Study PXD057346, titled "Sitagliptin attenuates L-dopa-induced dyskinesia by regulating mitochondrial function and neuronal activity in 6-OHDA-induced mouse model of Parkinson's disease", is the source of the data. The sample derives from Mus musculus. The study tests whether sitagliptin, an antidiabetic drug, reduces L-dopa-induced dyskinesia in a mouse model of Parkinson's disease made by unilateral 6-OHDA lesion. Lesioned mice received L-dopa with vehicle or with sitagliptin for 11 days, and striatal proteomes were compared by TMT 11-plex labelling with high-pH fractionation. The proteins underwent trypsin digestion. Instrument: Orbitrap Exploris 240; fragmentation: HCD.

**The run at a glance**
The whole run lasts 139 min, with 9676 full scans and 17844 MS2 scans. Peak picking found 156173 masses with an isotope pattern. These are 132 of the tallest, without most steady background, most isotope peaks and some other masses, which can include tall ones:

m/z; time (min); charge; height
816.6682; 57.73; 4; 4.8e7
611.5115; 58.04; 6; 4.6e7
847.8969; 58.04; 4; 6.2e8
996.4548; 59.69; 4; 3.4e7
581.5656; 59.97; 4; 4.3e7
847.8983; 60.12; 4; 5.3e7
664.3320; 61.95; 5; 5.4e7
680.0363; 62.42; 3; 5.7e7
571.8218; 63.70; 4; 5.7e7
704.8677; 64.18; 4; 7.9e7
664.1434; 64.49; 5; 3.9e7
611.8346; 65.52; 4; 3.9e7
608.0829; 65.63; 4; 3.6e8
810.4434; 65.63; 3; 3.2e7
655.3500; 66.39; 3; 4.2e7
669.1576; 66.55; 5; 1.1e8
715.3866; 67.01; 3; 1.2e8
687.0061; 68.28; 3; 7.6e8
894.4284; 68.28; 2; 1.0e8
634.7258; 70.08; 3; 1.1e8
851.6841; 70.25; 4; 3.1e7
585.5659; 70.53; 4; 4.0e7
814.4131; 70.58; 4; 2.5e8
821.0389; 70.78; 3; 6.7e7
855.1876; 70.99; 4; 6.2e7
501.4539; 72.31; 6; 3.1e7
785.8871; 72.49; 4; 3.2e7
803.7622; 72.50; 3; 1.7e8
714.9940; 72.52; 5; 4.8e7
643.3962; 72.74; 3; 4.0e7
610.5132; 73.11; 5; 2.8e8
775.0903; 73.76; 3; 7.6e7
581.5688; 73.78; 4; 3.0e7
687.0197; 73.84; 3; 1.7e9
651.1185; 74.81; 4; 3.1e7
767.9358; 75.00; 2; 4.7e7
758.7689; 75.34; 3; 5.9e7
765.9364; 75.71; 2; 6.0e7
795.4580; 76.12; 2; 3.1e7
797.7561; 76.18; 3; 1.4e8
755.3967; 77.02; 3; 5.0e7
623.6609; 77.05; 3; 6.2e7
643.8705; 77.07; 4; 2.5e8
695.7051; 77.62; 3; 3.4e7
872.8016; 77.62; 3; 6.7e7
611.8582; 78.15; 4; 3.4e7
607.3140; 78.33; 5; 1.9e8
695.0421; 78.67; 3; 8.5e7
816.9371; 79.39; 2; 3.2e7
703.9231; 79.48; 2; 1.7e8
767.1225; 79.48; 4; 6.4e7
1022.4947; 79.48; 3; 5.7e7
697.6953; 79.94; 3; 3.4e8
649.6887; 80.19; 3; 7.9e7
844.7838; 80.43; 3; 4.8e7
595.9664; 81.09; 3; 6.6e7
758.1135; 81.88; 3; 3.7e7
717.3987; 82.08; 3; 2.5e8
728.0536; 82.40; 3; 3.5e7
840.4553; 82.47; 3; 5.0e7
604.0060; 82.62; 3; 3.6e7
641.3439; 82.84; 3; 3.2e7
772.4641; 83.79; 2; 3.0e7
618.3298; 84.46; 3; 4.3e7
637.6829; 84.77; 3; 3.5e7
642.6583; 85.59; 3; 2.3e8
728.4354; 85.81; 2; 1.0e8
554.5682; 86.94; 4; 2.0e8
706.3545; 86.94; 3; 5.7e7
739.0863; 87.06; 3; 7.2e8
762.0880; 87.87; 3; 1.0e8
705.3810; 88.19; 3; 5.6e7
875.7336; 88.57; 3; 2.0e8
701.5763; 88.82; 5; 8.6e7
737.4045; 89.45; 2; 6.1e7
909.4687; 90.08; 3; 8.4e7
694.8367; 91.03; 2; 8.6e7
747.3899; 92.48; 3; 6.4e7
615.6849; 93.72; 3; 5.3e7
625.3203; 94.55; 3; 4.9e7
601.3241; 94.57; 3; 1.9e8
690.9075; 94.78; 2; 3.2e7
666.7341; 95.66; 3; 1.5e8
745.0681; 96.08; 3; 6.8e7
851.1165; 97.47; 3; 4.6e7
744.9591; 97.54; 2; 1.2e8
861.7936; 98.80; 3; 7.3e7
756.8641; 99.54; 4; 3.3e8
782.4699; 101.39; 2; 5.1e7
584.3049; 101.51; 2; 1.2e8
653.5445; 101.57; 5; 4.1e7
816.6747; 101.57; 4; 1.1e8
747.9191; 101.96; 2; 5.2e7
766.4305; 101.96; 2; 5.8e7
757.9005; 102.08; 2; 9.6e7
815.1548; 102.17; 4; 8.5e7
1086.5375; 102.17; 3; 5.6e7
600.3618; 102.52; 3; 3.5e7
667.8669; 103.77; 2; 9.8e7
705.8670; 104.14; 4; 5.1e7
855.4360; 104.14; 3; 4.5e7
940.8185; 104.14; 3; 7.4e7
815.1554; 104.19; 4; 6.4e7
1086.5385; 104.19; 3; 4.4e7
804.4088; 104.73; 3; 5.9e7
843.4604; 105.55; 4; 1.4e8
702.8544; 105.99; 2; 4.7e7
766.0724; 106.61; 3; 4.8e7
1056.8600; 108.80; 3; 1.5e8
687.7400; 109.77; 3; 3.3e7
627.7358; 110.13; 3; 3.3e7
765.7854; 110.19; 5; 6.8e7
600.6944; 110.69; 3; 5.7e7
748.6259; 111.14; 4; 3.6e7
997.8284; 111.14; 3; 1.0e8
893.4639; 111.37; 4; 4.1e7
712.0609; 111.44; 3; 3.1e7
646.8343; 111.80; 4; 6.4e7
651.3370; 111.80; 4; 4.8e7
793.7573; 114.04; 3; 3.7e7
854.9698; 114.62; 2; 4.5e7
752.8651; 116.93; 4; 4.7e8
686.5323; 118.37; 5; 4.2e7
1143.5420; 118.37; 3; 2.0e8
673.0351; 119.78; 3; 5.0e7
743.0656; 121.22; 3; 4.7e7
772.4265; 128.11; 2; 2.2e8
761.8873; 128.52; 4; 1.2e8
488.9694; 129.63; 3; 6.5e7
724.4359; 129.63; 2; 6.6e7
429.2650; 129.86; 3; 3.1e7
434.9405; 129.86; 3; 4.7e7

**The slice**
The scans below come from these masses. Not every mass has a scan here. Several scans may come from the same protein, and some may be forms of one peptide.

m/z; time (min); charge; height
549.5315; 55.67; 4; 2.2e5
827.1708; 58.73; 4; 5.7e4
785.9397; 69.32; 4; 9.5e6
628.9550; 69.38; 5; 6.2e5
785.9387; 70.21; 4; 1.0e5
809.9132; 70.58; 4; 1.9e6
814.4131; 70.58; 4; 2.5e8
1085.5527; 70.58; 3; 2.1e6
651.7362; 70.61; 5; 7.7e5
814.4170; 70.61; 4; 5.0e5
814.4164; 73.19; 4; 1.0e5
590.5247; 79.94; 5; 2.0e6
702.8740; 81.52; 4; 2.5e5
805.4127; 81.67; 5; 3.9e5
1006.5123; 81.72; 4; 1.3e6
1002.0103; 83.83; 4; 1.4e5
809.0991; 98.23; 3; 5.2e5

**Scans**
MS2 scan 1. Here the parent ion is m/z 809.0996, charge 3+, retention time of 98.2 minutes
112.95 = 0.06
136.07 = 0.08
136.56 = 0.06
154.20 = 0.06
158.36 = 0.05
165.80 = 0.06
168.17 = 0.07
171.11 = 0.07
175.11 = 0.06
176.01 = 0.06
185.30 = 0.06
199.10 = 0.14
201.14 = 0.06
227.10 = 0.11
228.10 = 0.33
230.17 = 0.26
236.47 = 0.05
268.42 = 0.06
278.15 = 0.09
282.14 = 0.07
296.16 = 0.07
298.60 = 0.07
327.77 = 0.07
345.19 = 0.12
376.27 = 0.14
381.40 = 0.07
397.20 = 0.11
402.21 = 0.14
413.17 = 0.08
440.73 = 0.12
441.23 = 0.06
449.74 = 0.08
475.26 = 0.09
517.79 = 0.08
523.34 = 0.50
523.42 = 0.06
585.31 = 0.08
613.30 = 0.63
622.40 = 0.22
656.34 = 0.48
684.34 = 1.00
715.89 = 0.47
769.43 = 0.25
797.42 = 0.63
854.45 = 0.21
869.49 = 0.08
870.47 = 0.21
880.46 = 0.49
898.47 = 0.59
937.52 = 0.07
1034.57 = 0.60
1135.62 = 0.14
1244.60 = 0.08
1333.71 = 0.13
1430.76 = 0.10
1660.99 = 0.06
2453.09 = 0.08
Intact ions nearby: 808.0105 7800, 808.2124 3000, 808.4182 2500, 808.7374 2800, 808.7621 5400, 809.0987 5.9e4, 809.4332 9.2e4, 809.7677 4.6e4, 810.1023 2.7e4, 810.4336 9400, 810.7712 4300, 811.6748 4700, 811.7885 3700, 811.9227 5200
Matched peaks:
523.34: y2
622.40: y3
937.52: y5
1034.57: y6
517.79: y6^2
1135.62: y7
1333.71: y9
1430.76: y10
715.89: y10^2
345.19: b1
402.21: b2
613.30: b4
684.34: b5
797.42: b6
898.47: b7
880.46: b7-H2O
585.31: a4
656.34: a5
769.43: a6
870.47: a7
171.11: int(TP-CO)
199.10: int(TP)
227.10: int(PE)
278.15: int(TPP-H2O)
296.16: int(TPP)
397.20: int(PPTT)
413.17: int(PEW)
869.49: int(PEWVK[+229.1629])
230.17: tag ion
ID: [+229.1629]-DGPNALTPPPTTPEWVK[+229.1629]F - 99%
Protein: Sodium/potassium-transporting ATPase subunit alpha-3 (Atp1a3, Q6PIC6) (or a close relative)

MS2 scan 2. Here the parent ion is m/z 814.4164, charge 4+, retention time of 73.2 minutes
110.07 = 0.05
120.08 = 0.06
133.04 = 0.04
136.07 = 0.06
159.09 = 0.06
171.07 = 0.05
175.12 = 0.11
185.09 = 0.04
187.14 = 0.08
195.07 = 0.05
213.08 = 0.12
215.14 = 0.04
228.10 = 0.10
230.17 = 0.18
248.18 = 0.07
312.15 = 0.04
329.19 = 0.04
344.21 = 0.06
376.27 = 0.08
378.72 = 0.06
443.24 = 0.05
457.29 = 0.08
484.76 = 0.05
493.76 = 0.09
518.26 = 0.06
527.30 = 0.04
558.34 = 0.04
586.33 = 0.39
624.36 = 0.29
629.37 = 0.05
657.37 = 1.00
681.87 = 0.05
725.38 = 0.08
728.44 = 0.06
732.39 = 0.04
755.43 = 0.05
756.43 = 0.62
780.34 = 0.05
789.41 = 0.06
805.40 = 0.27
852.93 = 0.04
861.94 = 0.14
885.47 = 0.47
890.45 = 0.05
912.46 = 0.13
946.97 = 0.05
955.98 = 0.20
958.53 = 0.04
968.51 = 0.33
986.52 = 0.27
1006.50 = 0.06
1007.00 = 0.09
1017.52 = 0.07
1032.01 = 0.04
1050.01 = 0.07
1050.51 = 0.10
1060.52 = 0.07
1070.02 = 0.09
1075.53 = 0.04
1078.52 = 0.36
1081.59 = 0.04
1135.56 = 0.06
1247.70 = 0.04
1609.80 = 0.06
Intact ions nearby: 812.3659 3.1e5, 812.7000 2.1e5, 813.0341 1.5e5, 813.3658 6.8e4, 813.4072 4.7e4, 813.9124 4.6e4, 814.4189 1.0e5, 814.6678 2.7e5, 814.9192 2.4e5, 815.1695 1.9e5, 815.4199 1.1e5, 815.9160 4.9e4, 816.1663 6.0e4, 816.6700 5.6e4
Matched peaks:
175.12: y1
518.26: y4
732.39: y6
789.41: y7
890.45: y8
1247.70: y9
624.36: y9^2
681.87: y10^2
725.38: y11^2
1609.80: y12
805.40: y12^2
861.94: y13^2
912.46: y14^2
955.98: y15^2
1006.50: y16^2
1050.01: y17^2
1078.52: y18^2
344.21: b1
457.29: b2
586.33: b3
657.37: b4
756.43: b5
885.47: b6
986.52: b7
852.93: y13-H2O^2
946.97: y15-H2O^2
1070.02: y18-NH3^2
968.51: b7-H2O
1081.59: b8-H2O
558.34: a3
629.37: a4
728.44: a5
958.53: a7
187.14: int(TL-CO)
215.14: int(TL)
443.24: int(VETL)
133.04: immonium C(cam)
230.17: tag ion
1007.00: y16^2 13C
1050.51: y17^2 13C
ID: [+229.1629]-NLEAVETLGSTSTIC[+57.0215]SDK[+229.1629]TGTLTQNR - 99%
Protein: Sodium/potassium-transporting ATPase subunit alpha-3 (Atp1a3, Q6PIC6) (or a close relative)

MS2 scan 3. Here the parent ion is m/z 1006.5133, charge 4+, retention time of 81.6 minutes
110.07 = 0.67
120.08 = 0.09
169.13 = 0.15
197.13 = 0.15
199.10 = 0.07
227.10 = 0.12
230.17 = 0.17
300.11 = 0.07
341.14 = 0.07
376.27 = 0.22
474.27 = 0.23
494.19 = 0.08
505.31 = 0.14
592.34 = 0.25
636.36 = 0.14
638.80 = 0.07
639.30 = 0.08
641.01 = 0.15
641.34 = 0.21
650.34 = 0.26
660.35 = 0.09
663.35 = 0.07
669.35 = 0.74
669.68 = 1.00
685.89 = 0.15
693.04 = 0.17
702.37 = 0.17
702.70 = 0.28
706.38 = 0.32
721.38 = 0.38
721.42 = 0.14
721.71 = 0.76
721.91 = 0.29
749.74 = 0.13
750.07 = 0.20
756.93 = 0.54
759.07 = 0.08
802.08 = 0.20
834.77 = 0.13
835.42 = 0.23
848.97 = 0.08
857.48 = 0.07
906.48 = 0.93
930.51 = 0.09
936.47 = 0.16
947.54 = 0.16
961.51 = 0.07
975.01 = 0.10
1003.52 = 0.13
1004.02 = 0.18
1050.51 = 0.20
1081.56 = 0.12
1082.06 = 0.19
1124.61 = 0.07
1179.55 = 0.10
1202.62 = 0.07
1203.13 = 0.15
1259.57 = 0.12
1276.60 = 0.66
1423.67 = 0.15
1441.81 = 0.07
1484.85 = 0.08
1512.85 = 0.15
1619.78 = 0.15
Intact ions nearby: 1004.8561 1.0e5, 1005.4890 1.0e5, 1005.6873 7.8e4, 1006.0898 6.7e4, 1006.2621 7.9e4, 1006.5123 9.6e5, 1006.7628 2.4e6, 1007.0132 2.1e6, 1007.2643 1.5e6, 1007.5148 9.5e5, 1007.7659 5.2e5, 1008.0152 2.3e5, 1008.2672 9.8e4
Matched peaks:
376.27: y1
505.31: y2
592.34: y3
706.38: y4
835.42: y5
936.47: y6
1050.51: y7
1179.55: y8
1276.60: y9
638.80: y9^2
1423.67: y10
1619.78: y12
947.54: b6
474.27: b6^2
636.36: b9^2
685.89: b10^2
1441.81: b11
721.42: b11^2
1512.85: b12
756.93: b12^2
848.97: b14^2
906.48: b15^2
975.01: b16^2
650.34: b16^3
1003.52: b17^2
669.35: b17^3
702.37: b18^3
1081.56: b19^2
721.38: b19^3
759.07: b20^3
1202.62: b21^2
802.08: b21^3
1259.57: y9-NH3
930.51: b6-NH3
1484.85: a12
169.13: int(PV-CO)
197.13: int(PV)
199.10: int(EP-CO)
227.10: int(EP)
300.11: int(PSD)
341.14: int(PEN)
494.19: int(PSDHG)
110.07: immonium H
120.08: immonium F
230.17: tag ion
639.30: y9^2 13C
669.68: b17^3 13C
702.70: b18^3 13C
721.71: b19^3 13C
1004.02: b17^2 13C
1082.06: b19^2 13C
1203.13: b21^2 13C
ID: [+229.1629]-GIYLRDPVQVAAPSDHGVGIEPVFPENTENSEK[+229.1629] - 99%
Protein: Tripeptidyl-peptidase 2 (Tpp2, Q64514)

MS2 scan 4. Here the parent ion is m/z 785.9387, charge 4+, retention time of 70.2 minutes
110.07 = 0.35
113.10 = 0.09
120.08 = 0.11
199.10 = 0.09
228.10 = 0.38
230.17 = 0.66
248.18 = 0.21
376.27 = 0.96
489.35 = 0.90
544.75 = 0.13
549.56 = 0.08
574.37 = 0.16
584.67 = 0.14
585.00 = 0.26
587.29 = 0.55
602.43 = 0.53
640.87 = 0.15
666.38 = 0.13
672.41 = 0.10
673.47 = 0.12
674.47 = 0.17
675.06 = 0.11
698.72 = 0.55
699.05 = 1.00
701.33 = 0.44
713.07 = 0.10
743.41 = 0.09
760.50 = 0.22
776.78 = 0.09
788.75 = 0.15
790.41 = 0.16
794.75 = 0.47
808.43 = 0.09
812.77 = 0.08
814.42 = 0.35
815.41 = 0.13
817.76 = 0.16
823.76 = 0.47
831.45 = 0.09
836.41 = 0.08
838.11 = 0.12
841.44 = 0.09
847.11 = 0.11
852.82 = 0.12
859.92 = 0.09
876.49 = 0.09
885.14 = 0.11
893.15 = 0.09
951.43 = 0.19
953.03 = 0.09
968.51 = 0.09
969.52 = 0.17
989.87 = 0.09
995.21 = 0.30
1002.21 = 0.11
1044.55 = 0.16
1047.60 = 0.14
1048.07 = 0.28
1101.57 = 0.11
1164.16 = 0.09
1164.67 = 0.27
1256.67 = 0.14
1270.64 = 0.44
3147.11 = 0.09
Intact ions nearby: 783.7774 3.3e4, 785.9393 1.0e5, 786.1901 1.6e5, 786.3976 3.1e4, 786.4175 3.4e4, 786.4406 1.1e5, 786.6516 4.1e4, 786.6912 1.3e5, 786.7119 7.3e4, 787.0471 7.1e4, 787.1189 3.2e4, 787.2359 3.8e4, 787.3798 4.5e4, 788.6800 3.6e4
Matched peaks:
376.27: y1
489.35: y2
602.43: y3
673.47: y4
760.50: y5
1047.60: y8
1164.16: y18^2
587.29: b4
701.33: b5
876.49: b12^2
584.67: b12^3
698.72: b16^3
847.11: b21^3
953.03: b14-NH3^2
230.17: tag ion
585.00: b12^3 13C
699.05: b16^3 13C
ID: [+229.1629]-GGQDNIPVLK[+229.1629]RDVAGDASESALLK[+229.1629] - 90%
Protein: Sodium/potassium-transporting ATPase subunit alpha-3 (Atp1a3, Q6PIC6)
Looks chimeric with: [+229.1629]-EMFAQDHPEVNSLEEVVR [z=3] - y7 831.45, b5 836.41, b6 951.43, y9 1044.55, y11 1270.64

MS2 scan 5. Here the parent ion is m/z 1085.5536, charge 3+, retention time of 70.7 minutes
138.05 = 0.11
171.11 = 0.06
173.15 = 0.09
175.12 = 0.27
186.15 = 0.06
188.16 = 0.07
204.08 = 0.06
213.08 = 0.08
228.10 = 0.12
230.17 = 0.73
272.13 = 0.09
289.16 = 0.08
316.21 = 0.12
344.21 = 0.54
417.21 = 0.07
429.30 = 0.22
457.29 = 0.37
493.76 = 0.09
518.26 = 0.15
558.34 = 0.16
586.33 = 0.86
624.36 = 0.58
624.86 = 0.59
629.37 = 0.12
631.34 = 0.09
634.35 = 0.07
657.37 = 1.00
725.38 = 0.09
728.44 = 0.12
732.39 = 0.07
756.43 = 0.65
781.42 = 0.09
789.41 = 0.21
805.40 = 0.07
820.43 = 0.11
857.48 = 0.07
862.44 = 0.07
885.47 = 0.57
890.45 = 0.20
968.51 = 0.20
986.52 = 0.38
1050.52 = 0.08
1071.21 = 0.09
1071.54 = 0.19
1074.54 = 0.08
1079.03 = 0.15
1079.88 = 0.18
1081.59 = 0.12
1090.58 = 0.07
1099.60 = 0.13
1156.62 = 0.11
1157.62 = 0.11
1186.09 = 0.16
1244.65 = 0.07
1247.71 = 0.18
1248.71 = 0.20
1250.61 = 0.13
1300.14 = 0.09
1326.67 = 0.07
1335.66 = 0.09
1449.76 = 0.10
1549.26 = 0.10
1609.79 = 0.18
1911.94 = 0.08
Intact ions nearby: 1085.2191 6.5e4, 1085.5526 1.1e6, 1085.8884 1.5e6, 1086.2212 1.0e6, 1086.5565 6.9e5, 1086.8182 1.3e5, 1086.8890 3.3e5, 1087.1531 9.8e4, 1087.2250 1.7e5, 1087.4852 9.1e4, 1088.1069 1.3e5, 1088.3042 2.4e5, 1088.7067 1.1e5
The same neutral mass as scan 2, at another charge, but 2 min earlier. Recurring here: that scan's y6, y7, y8, y9, y9^2, y11^2, y12 and y12^2.
Matched peaks:
175.12: y1
289.16: y2
417.21: y3
518.26: y4
631.34: y5
732.39: y6
789.41: y7
890.45: y8
1247.71: y9
624.36: y9^2
1449.76: y11
725.38: y11^2
1609.79: y12
805.40: y12^2
344.21: b1
457.29: b2
586.33: b3
657.37: b4
756.43: b5
885.47: b6
986.52: b7
1099.60: b8
1156.62: b9
272.13: y2-NH3
968.51: b7-H2O
1081.59: b8-H2O
316.21: a1
429.30: a2
558.34: a3
629.37: a4
728.44: a5
857.48: a6
1079.88: parent-NH3^3
171.11: int(AV)
230.17: tag ion
624.86: y9^2 13C
1157.62: b9 13C
1248.71: y9 13C
ID: [+229.1629]-NLEAVETLGSTSTIC[+57.0215]SDK[+229.1629]TGTLTQNR - 99%
Protein: Sodium/potassium-transporting ATPase subunit alpha-3 (Atp1a3, Q6PIC6) (or a close relative)

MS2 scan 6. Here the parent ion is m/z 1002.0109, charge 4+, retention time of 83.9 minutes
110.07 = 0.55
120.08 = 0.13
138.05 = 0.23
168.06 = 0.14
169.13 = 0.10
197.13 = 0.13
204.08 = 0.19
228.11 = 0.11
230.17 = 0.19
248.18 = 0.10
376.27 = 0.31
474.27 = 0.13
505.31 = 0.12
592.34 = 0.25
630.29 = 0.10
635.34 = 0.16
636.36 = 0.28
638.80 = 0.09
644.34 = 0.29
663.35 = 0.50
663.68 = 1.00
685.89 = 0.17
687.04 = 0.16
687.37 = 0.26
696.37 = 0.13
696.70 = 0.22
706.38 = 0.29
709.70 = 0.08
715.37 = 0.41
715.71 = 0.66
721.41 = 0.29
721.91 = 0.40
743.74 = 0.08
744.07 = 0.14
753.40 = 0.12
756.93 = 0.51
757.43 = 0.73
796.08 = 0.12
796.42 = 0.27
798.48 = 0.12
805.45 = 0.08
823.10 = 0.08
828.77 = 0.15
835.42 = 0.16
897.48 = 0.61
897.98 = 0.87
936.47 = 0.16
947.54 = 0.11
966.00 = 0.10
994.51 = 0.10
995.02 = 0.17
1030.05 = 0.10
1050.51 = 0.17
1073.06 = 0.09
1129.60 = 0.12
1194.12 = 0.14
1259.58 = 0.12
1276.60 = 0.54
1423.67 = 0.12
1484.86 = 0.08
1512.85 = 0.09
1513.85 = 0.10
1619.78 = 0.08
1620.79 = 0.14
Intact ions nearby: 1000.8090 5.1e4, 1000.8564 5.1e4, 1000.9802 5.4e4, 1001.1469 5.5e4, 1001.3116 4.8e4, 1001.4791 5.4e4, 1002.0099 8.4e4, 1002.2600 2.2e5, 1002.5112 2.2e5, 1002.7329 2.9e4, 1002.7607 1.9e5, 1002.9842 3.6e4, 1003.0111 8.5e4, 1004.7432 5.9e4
Compared with scan 3, the neutral mass is about 18.01 Da lighter. Recurring here: that scan's y4, y5, y6, y7, y9, y9^2, y10 and y12. Moved by the same mass, divided by the ion's charge: scan 3's b15^2 to 897.48, b16^2 to 966.00, b16^3 to 644.34, b17^2 to 994.51, b17^3 to 663.35.
Matched peaks:
376.27: y1
505.31: y2
592.34: y3
706.38: y4
835.42: y5
936.47: y6
1050.51: y7
1276.60: y9
638.80: y9^2
1423.67: y10
1619.78: y12
947.54: b6
474.27: b6^2
636.36: b9^2
685.89: b10^2
721.41: b11^2
1512.85: b12
756.93: b12^2
805.45: b13^2
897.48: b15^2
966.00: b16^2
644.34: b16^3
994.51: b17^2
663.35: b17^3
696.37: b18^3
715.37: b19^3
796.08: b21^3
1259.58: y9-NH3
630.29: y9-NH3^2
1484.86: a12
169.13: int(PV-CO)
197.13: int(PV)
110.07: immonium H
120.08: immonium F
230.17: tag ion
663.68: b17^3 13C
696.70: b18^3 13C
715.71: b19^3 13C
721.91: b11^2 13C
757.43: b12^2 13C
796.42: b21^3 13C
897.98: b15^2 13C
995.02: b17^2 13C
1513.85: b12 13C
1620.79: y12 13C
ID: [+229.1629]-GIYLRDPVQVAAPS[-18.0106]DHGVGIEPVFPENTENSEK[+229.1629] - 60%; else [+229.1629]-GIYLRDPVQVAAPSD[-18.0106]HGVGIEPVFPENTENSEK[+229.1629] - 30%
Protein: Tripeptidyl-peptidase 2 (Tpp2, Q64514)

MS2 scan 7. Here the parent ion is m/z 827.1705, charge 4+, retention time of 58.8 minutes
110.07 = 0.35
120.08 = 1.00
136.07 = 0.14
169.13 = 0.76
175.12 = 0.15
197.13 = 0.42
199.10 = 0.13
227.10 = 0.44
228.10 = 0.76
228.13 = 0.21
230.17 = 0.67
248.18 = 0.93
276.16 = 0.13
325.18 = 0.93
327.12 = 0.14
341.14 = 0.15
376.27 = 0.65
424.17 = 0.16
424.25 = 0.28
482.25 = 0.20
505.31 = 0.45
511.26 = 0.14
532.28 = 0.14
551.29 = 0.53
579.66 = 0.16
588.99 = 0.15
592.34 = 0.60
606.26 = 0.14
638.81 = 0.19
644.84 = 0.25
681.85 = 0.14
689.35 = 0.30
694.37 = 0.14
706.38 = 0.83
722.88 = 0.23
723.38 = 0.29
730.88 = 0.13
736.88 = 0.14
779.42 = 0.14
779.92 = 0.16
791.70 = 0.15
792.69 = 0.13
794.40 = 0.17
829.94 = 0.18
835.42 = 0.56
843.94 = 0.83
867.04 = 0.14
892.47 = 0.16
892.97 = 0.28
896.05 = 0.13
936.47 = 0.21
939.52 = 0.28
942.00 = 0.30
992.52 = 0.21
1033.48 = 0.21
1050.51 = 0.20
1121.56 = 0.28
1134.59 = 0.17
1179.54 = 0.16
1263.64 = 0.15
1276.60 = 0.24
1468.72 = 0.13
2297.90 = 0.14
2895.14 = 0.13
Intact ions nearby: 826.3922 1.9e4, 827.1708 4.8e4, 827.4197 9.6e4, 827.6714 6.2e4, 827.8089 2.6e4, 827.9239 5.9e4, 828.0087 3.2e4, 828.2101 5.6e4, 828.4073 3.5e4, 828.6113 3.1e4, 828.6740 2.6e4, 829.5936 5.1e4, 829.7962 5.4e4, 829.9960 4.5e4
Against scan 3, the neutral mass is about 717.37 Da lighter. Shared peaks include that scan's y3, y4, y5, y6, y7, y8, y9 and y9^2. Shifted by that mass, divided by the ion's charge: that scan's b17^2 to 644.84 (b11^2 here), b19^2 to 722.88 (b13^2 here), b21^2 to 843.94 (b15^2 here).
Matched peaks:
376.27: y1
505.31: y2
592.34: y3
706.38: y4
835.42: y5
936.47: y6
1050.51: y7
1179.54: y8
1276.60: y9
638.81: y9^2
644.84: b11^2
694.37: b12^2
722.88: b13^2
779.42: b14^2
843.94: b15^2
892.47: b16^2
942.00: b17^2
689.35: y4-NH3
1033.48: y7-NH3
341.14: int(PEN)
110.07: immonium H
120.08: immonium F
230.17: tag ion
723.38: b13^2 13C
779.92: b14^2 13C
892.97: b16^2 13C
ID: [+229.1629]-PVQVAAPSDHGVGIEPVFPENTENSEK[+229.1629] - 99%
Protein: Tripeptidyl-peptidase 2 (Tpp2, Q64514)

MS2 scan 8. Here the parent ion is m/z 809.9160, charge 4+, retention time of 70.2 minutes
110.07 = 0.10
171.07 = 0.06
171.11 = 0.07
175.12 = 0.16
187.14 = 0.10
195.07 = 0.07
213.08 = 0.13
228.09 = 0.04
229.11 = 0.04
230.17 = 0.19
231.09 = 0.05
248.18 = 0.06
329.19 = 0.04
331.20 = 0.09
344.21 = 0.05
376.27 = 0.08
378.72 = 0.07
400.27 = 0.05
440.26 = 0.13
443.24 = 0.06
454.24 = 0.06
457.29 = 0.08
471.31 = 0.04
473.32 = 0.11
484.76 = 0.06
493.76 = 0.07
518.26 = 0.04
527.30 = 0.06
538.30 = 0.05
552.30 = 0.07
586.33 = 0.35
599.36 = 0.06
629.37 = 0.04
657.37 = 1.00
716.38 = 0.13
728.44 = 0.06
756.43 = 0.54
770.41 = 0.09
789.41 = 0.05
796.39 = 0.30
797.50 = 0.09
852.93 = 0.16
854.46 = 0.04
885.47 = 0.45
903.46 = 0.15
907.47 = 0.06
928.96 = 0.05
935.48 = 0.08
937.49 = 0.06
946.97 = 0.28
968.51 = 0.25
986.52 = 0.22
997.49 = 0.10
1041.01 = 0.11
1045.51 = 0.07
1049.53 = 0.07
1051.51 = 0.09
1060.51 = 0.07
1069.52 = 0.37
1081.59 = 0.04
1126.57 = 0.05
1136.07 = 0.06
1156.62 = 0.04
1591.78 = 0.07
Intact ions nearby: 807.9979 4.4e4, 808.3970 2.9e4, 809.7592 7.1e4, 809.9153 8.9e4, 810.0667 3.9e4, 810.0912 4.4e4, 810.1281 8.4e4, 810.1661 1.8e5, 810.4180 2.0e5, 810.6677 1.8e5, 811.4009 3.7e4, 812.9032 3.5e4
Matched peaks:
175.12: y1
518.26: y4
789.41: y7
716.38: y11^2
1591.78: y12
796.39: y12^2
852.93: y13^2
903.46: y14^2
946.97: y15^2
997.49: y16^2
1041.01: y17^2
1069.52: y18^2
344.21: b1
457.29: b2
586.33: b3
657.37: b4
756.43: b5
885.47: b6
986.52: b7
1156.62: b9
1060.51: y18-H2O^2
968.51: b7-H2O
1081.59: b8-H2O
629.37: a4
171.11: int(AV)
213.08: int(ET-H2O)
229.11: int(VE)
231.09: int(ET)
443.24: int(VETL)
230.17: tag ion
ID: [+229.1629]-NLEAVETLGSTSTIC[+57.0215]S[-18.0106]DK[+229.1629]TGTLTQNR - 35%; else [+229.1629]-NLEAVETLGSTSTIC[+57.0215]SDK[+229.1629]T[-18.0106]GTLTQNR - 35%; else [+229.1629]-NLEAVETLGSTSTIC[+57.0215]SD[-18.0106]K[+229.1629]TGTLTQNR - 20%; else anything else - 10%
Protein: Sodium/potassium-transporting ATPase subunit alpha-3 (Atp1a3, Q6PIC6) (or a close relative)

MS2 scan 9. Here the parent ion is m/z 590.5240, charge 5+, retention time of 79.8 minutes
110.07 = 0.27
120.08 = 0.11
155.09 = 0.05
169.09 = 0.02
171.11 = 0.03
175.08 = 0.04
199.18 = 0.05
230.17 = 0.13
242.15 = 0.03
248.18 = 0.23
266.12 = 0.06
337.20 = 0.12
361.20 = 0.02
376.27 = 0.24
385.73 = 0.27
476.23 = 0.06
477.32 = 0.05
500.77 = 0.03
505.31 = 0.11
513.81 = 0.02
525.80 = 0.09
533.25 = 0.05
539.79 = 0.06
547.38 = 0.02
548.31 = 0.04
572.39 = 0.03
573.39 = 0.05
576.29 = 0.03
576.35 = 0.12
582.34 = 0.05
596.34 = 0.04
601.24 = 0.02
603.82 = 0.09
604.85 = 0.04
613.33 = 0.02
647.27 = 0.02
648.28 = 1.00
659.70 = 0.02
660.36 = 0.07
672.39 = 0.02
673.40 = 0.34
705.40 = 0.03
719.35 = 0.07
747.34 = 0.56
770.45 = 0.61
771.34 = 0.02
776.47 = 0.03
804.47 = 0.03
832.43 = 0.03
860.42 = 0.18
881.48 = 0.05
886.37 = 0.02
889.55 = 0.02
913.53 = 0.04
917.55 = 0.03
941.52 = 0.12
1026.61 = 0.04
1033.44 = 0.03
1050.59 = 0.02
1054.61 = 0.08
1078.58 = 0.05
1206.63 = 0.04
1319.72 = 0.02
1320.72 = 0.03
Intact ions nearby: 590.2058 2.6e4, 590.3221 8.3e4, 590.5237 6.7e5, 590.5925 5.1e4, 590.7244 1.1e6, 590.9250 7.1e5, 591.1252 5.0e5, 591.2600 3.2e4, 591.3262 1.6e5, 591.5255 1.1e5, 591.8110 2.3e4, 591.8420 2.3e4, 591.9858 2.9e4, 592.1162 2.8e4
Matched peaks:
376.27: y1
505.31: y2
576.35: y3
705.40: y10^2
941.52: y14^2
110.07: immonium H
230.17: tag ion
ID: [+229.1629]-ETYPAYLPLYVARLHQLDAEK[+229.1629] - 90%
Protein: Tripeptidyl-peptidase 2 (Tpp2, Q64514)

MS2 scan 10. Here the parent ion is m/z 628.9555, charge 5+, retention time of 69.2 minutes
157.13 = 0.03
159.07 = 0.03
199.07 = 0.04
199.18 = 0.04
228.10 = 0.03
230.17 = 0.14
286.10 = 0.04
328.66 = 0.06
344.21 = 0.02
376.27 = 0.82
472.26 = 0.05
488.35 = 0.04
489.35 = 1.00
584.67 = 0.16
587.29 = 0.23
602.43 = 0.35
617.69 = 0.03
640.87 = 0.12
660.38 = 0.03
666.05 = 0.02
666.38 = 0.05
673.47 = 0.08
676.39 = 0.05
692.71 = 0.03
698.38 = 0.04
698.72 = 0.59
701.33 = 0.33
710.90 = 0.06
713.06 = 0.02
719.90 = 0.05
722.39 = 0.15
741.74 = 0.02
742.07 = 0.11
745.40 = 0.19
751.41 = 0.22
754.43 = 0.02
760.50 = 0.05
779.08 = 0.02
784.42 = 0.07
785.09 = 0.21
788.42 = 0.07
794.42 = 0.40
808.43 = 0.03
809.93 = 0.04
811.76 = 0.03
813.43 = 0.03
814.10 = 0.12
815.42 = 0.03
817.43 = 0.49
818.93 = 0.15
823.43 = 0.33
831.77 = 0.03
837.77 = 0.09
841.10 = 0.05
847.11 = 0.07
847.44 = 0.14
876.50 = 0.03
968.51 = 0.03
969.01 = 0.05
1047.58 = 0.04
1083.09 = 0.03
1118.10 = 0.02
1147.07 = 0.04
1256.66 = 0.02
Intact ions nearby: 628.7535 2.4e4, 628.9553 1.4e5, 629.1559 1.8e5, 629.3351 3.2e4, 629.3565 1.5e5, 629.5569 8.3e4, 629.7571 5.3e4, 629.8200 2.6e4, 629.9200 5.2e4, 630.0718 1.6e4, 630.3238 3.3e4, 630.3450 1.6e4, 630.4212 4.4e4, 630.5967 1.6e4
Same neutral mass as scan 4, at another charge. The peaks in common include that scan's b12^3, b16^3, b21^3, y1, y2, y3, y4 and y5.
Matched peaks:
376.27: y1
489.35: y2
602.43: y3
673.47: y4
760.50: y5
344.21: b2
472.26: b3
587.29: b4
701.33: b5
876.50: b12^2
584.67: b12^3
617.69: b13^3
660.38: b15^3
1047.58: b16^2
698.72: b16^3
1083.09: b17^2
722.39: b17^3
751.41: b18^3
794.42: b19^3
823.43: b20^3
847.11: b21^3
1118.10: b18-NH3^2
159.07: int(AS)
230.17: tag ion
847.44: b21^3 13C
ID: [+229.1629]-GGQDNIPVLK[+229.1629]RDVAGDASESALLK[+229.1629] - 99%
Protein: Sodium/potassium-transporting ATPase subunit alpha-3 (Atp1a3, Q6PIC6)

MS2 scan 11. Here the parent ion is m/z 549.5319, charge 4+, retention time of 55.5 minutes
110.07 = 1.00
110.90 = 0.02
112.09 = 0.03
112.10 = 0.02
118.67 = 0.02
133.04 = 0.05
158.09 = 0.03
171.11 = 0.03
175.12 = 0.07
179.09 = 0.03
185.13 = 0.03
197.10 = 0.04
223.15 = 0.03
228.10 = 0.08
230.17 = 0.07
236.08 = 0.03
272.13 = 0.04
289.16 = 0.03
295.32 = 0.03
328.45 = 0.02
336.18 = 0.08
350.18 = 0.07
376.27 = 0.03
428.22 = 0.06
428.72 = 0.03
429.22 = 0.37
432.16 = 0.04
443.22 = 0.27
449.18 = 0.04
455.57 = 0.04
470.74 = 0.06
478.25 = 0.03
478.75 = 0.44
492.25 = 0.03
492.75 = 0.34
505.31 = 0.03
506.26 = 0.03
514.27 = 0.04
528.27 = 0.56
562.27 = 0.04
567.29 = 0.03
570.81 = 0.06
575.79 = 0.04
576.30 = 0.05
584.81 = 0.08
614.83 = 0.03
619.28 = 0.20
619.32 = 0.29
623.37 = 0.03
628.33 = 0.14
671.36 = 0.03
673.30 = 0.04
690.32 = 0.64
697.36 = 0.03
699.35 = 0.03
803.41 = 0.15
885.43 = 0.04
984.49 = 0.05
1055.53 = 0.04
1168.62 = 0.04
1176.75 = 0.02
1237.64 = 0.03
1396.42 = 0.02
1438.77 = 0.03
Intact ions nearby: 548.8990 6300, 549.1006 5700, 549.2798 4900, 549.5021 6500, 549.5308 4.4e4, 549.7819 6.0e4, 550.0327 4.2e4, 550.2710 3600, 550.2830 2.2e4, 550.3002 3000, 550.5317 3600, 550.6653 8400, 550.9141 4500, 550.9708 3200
Matched peaks:
175.12: y1
289.16: y2
449.18: y3
562.27: y4
619.28: y5
690.32: y6
803.41: y7
470.74: y8^2
699.35: b4
350.18: b4^2
885.43: b5
443.22: b5^2
984.49: b6
492.75: b6^2
1055.53: b7
528.27: b7^2
1168.62: b8
584.81: b8^2
628.33: b9^2
158.09: y1-NH3
272.13: y2-NH3
432.16: y3-NH3
673.30: y6-NH3
1237.64: b9-H2O
619.32: b9-H2O^2
671.36: a4
171.11: int(VA)
185.13: int(AL)
110.07: immonium H
112.09: immonium R-NH3
133.04: immonium C(cam)
230.17: tag ion
ID: [+229.1629]-SSH[+57.0215]TWVALSHIAGLC[+57.0215]NR - 70%; else anything else - 30%
Protein: Sodium/potassium-transporting ATPase subunit alpha-3 (Atp1a3, Q6PIC6), if the peptide is right

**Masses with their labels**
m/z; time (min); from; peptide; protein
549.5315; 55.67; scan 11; [+229.1629]-SSH[+57.0215]TWVALSHIAGLC[+57.0215]NR (uncertain); Atp1a3, if the peptide is right
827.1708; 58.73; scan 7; [+229.1629]-PVQVAAPSDHGVGIEPVFPENTENSEK[+229.1629]; Tpp2
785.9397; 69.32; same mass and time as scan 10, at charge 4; [+229.1629]-GGQDNIPVLK[+229.1629]RDVAGDASESALLK[+229.1629]; Atp1a3
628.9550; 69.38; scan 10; [+229.1629]-GGQDNIPVLK[+229.1629]RDVAGDASESALLK[+229.1629]; Atp1a3
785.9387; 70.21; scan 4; [+229.1629]-GGQDNIPVLK[+229.1629]RDVAGDASESALLK[+229.1629]; Atp1a3
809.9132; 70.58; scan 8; [+229.1629]-NLEAVETLGSTSTIC[+57.0215]S[-18.0106]DK[+229.1629]TGTLTQNR (site uncertain); Atp1a3 (or a close relative)
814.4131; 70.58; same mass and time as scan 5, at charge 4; [+229.1629]-NLEAVETLGSTSTIC[+57.0215]SDK[+229.1629]TGTLTQNR; Atp1a3 (or a close relative)
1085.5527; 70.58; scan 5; [+229.1629]-NLEAVETLGSTSTIC[+57.0215]SDK[+229.1629]TGTLTQNR; Atp1a3 (or a close relative)
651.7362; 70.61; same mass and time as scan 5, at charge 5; [+229.1629]-NLEAVETLGSTSTIC[+57.0215]SDK[+229.1629]TGTLTQNR; Atp1a3 (or a close relative)
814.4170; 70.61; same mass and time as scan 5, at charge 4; [+229.1629]-NLEAVETLGSTSTIC[+57.0215]SDK[+229.1629]TGTLTQNR; Atp1a3 (or a close relative)
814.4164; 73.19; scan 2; [+229.1629]-NLEAVETLGSTSTIC[+57.0215]SDK[+229.1629]TGTLTQNR; Atp1a3 (or a close relative)
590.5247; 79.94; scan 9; [+229.1629]-ETYPAYLPLYVARLHQLDAEK[+229.1629]; Tpp2
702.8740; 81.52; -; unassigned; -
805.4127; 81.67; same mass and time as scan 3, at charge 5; [+229.1629]-GIYLRDPVQVAAPSDHGVGIEPVFPENTENSEK[+229.1629]; Tpp2
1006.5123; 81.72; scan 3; [+229.1629]-GIYLRDPVQVAAPSDHGVGIEPVFPENTENSEK[+229.1629]; Tpp2
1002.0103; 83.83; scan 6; [+229.1629]-GIYLRDPVQVAAPS[-18.0106]DHGVGIEPVFPENTENSEK[+229.1629] (site uncertain); Tpp2
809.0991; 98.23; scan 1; [+229.1629]-DGPNALTPPPTTPEWVK[+229.1629]F; Atp1a3 (or a close relative)

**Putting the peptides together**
- Scans 1, 2, 4, 5, 8 and 10: 3 peptides of Sodium/potassium-transporting ATPase subunit alpha-3 (Atp1a3, Q6PIC6). These scans cover residues 65-82, 350-375 and 425-448 of its 1013 residues. 2 of the peptides could also come from a close relative. Scan 11 may belong here too.
- Scans 3, 6, 7 and 9: 3 peptides of Tripeptidyl-peptidase 2 (Tpp2, Q64514). These scans cover residues 532-564 and 1060-1080 of its 1262 residues.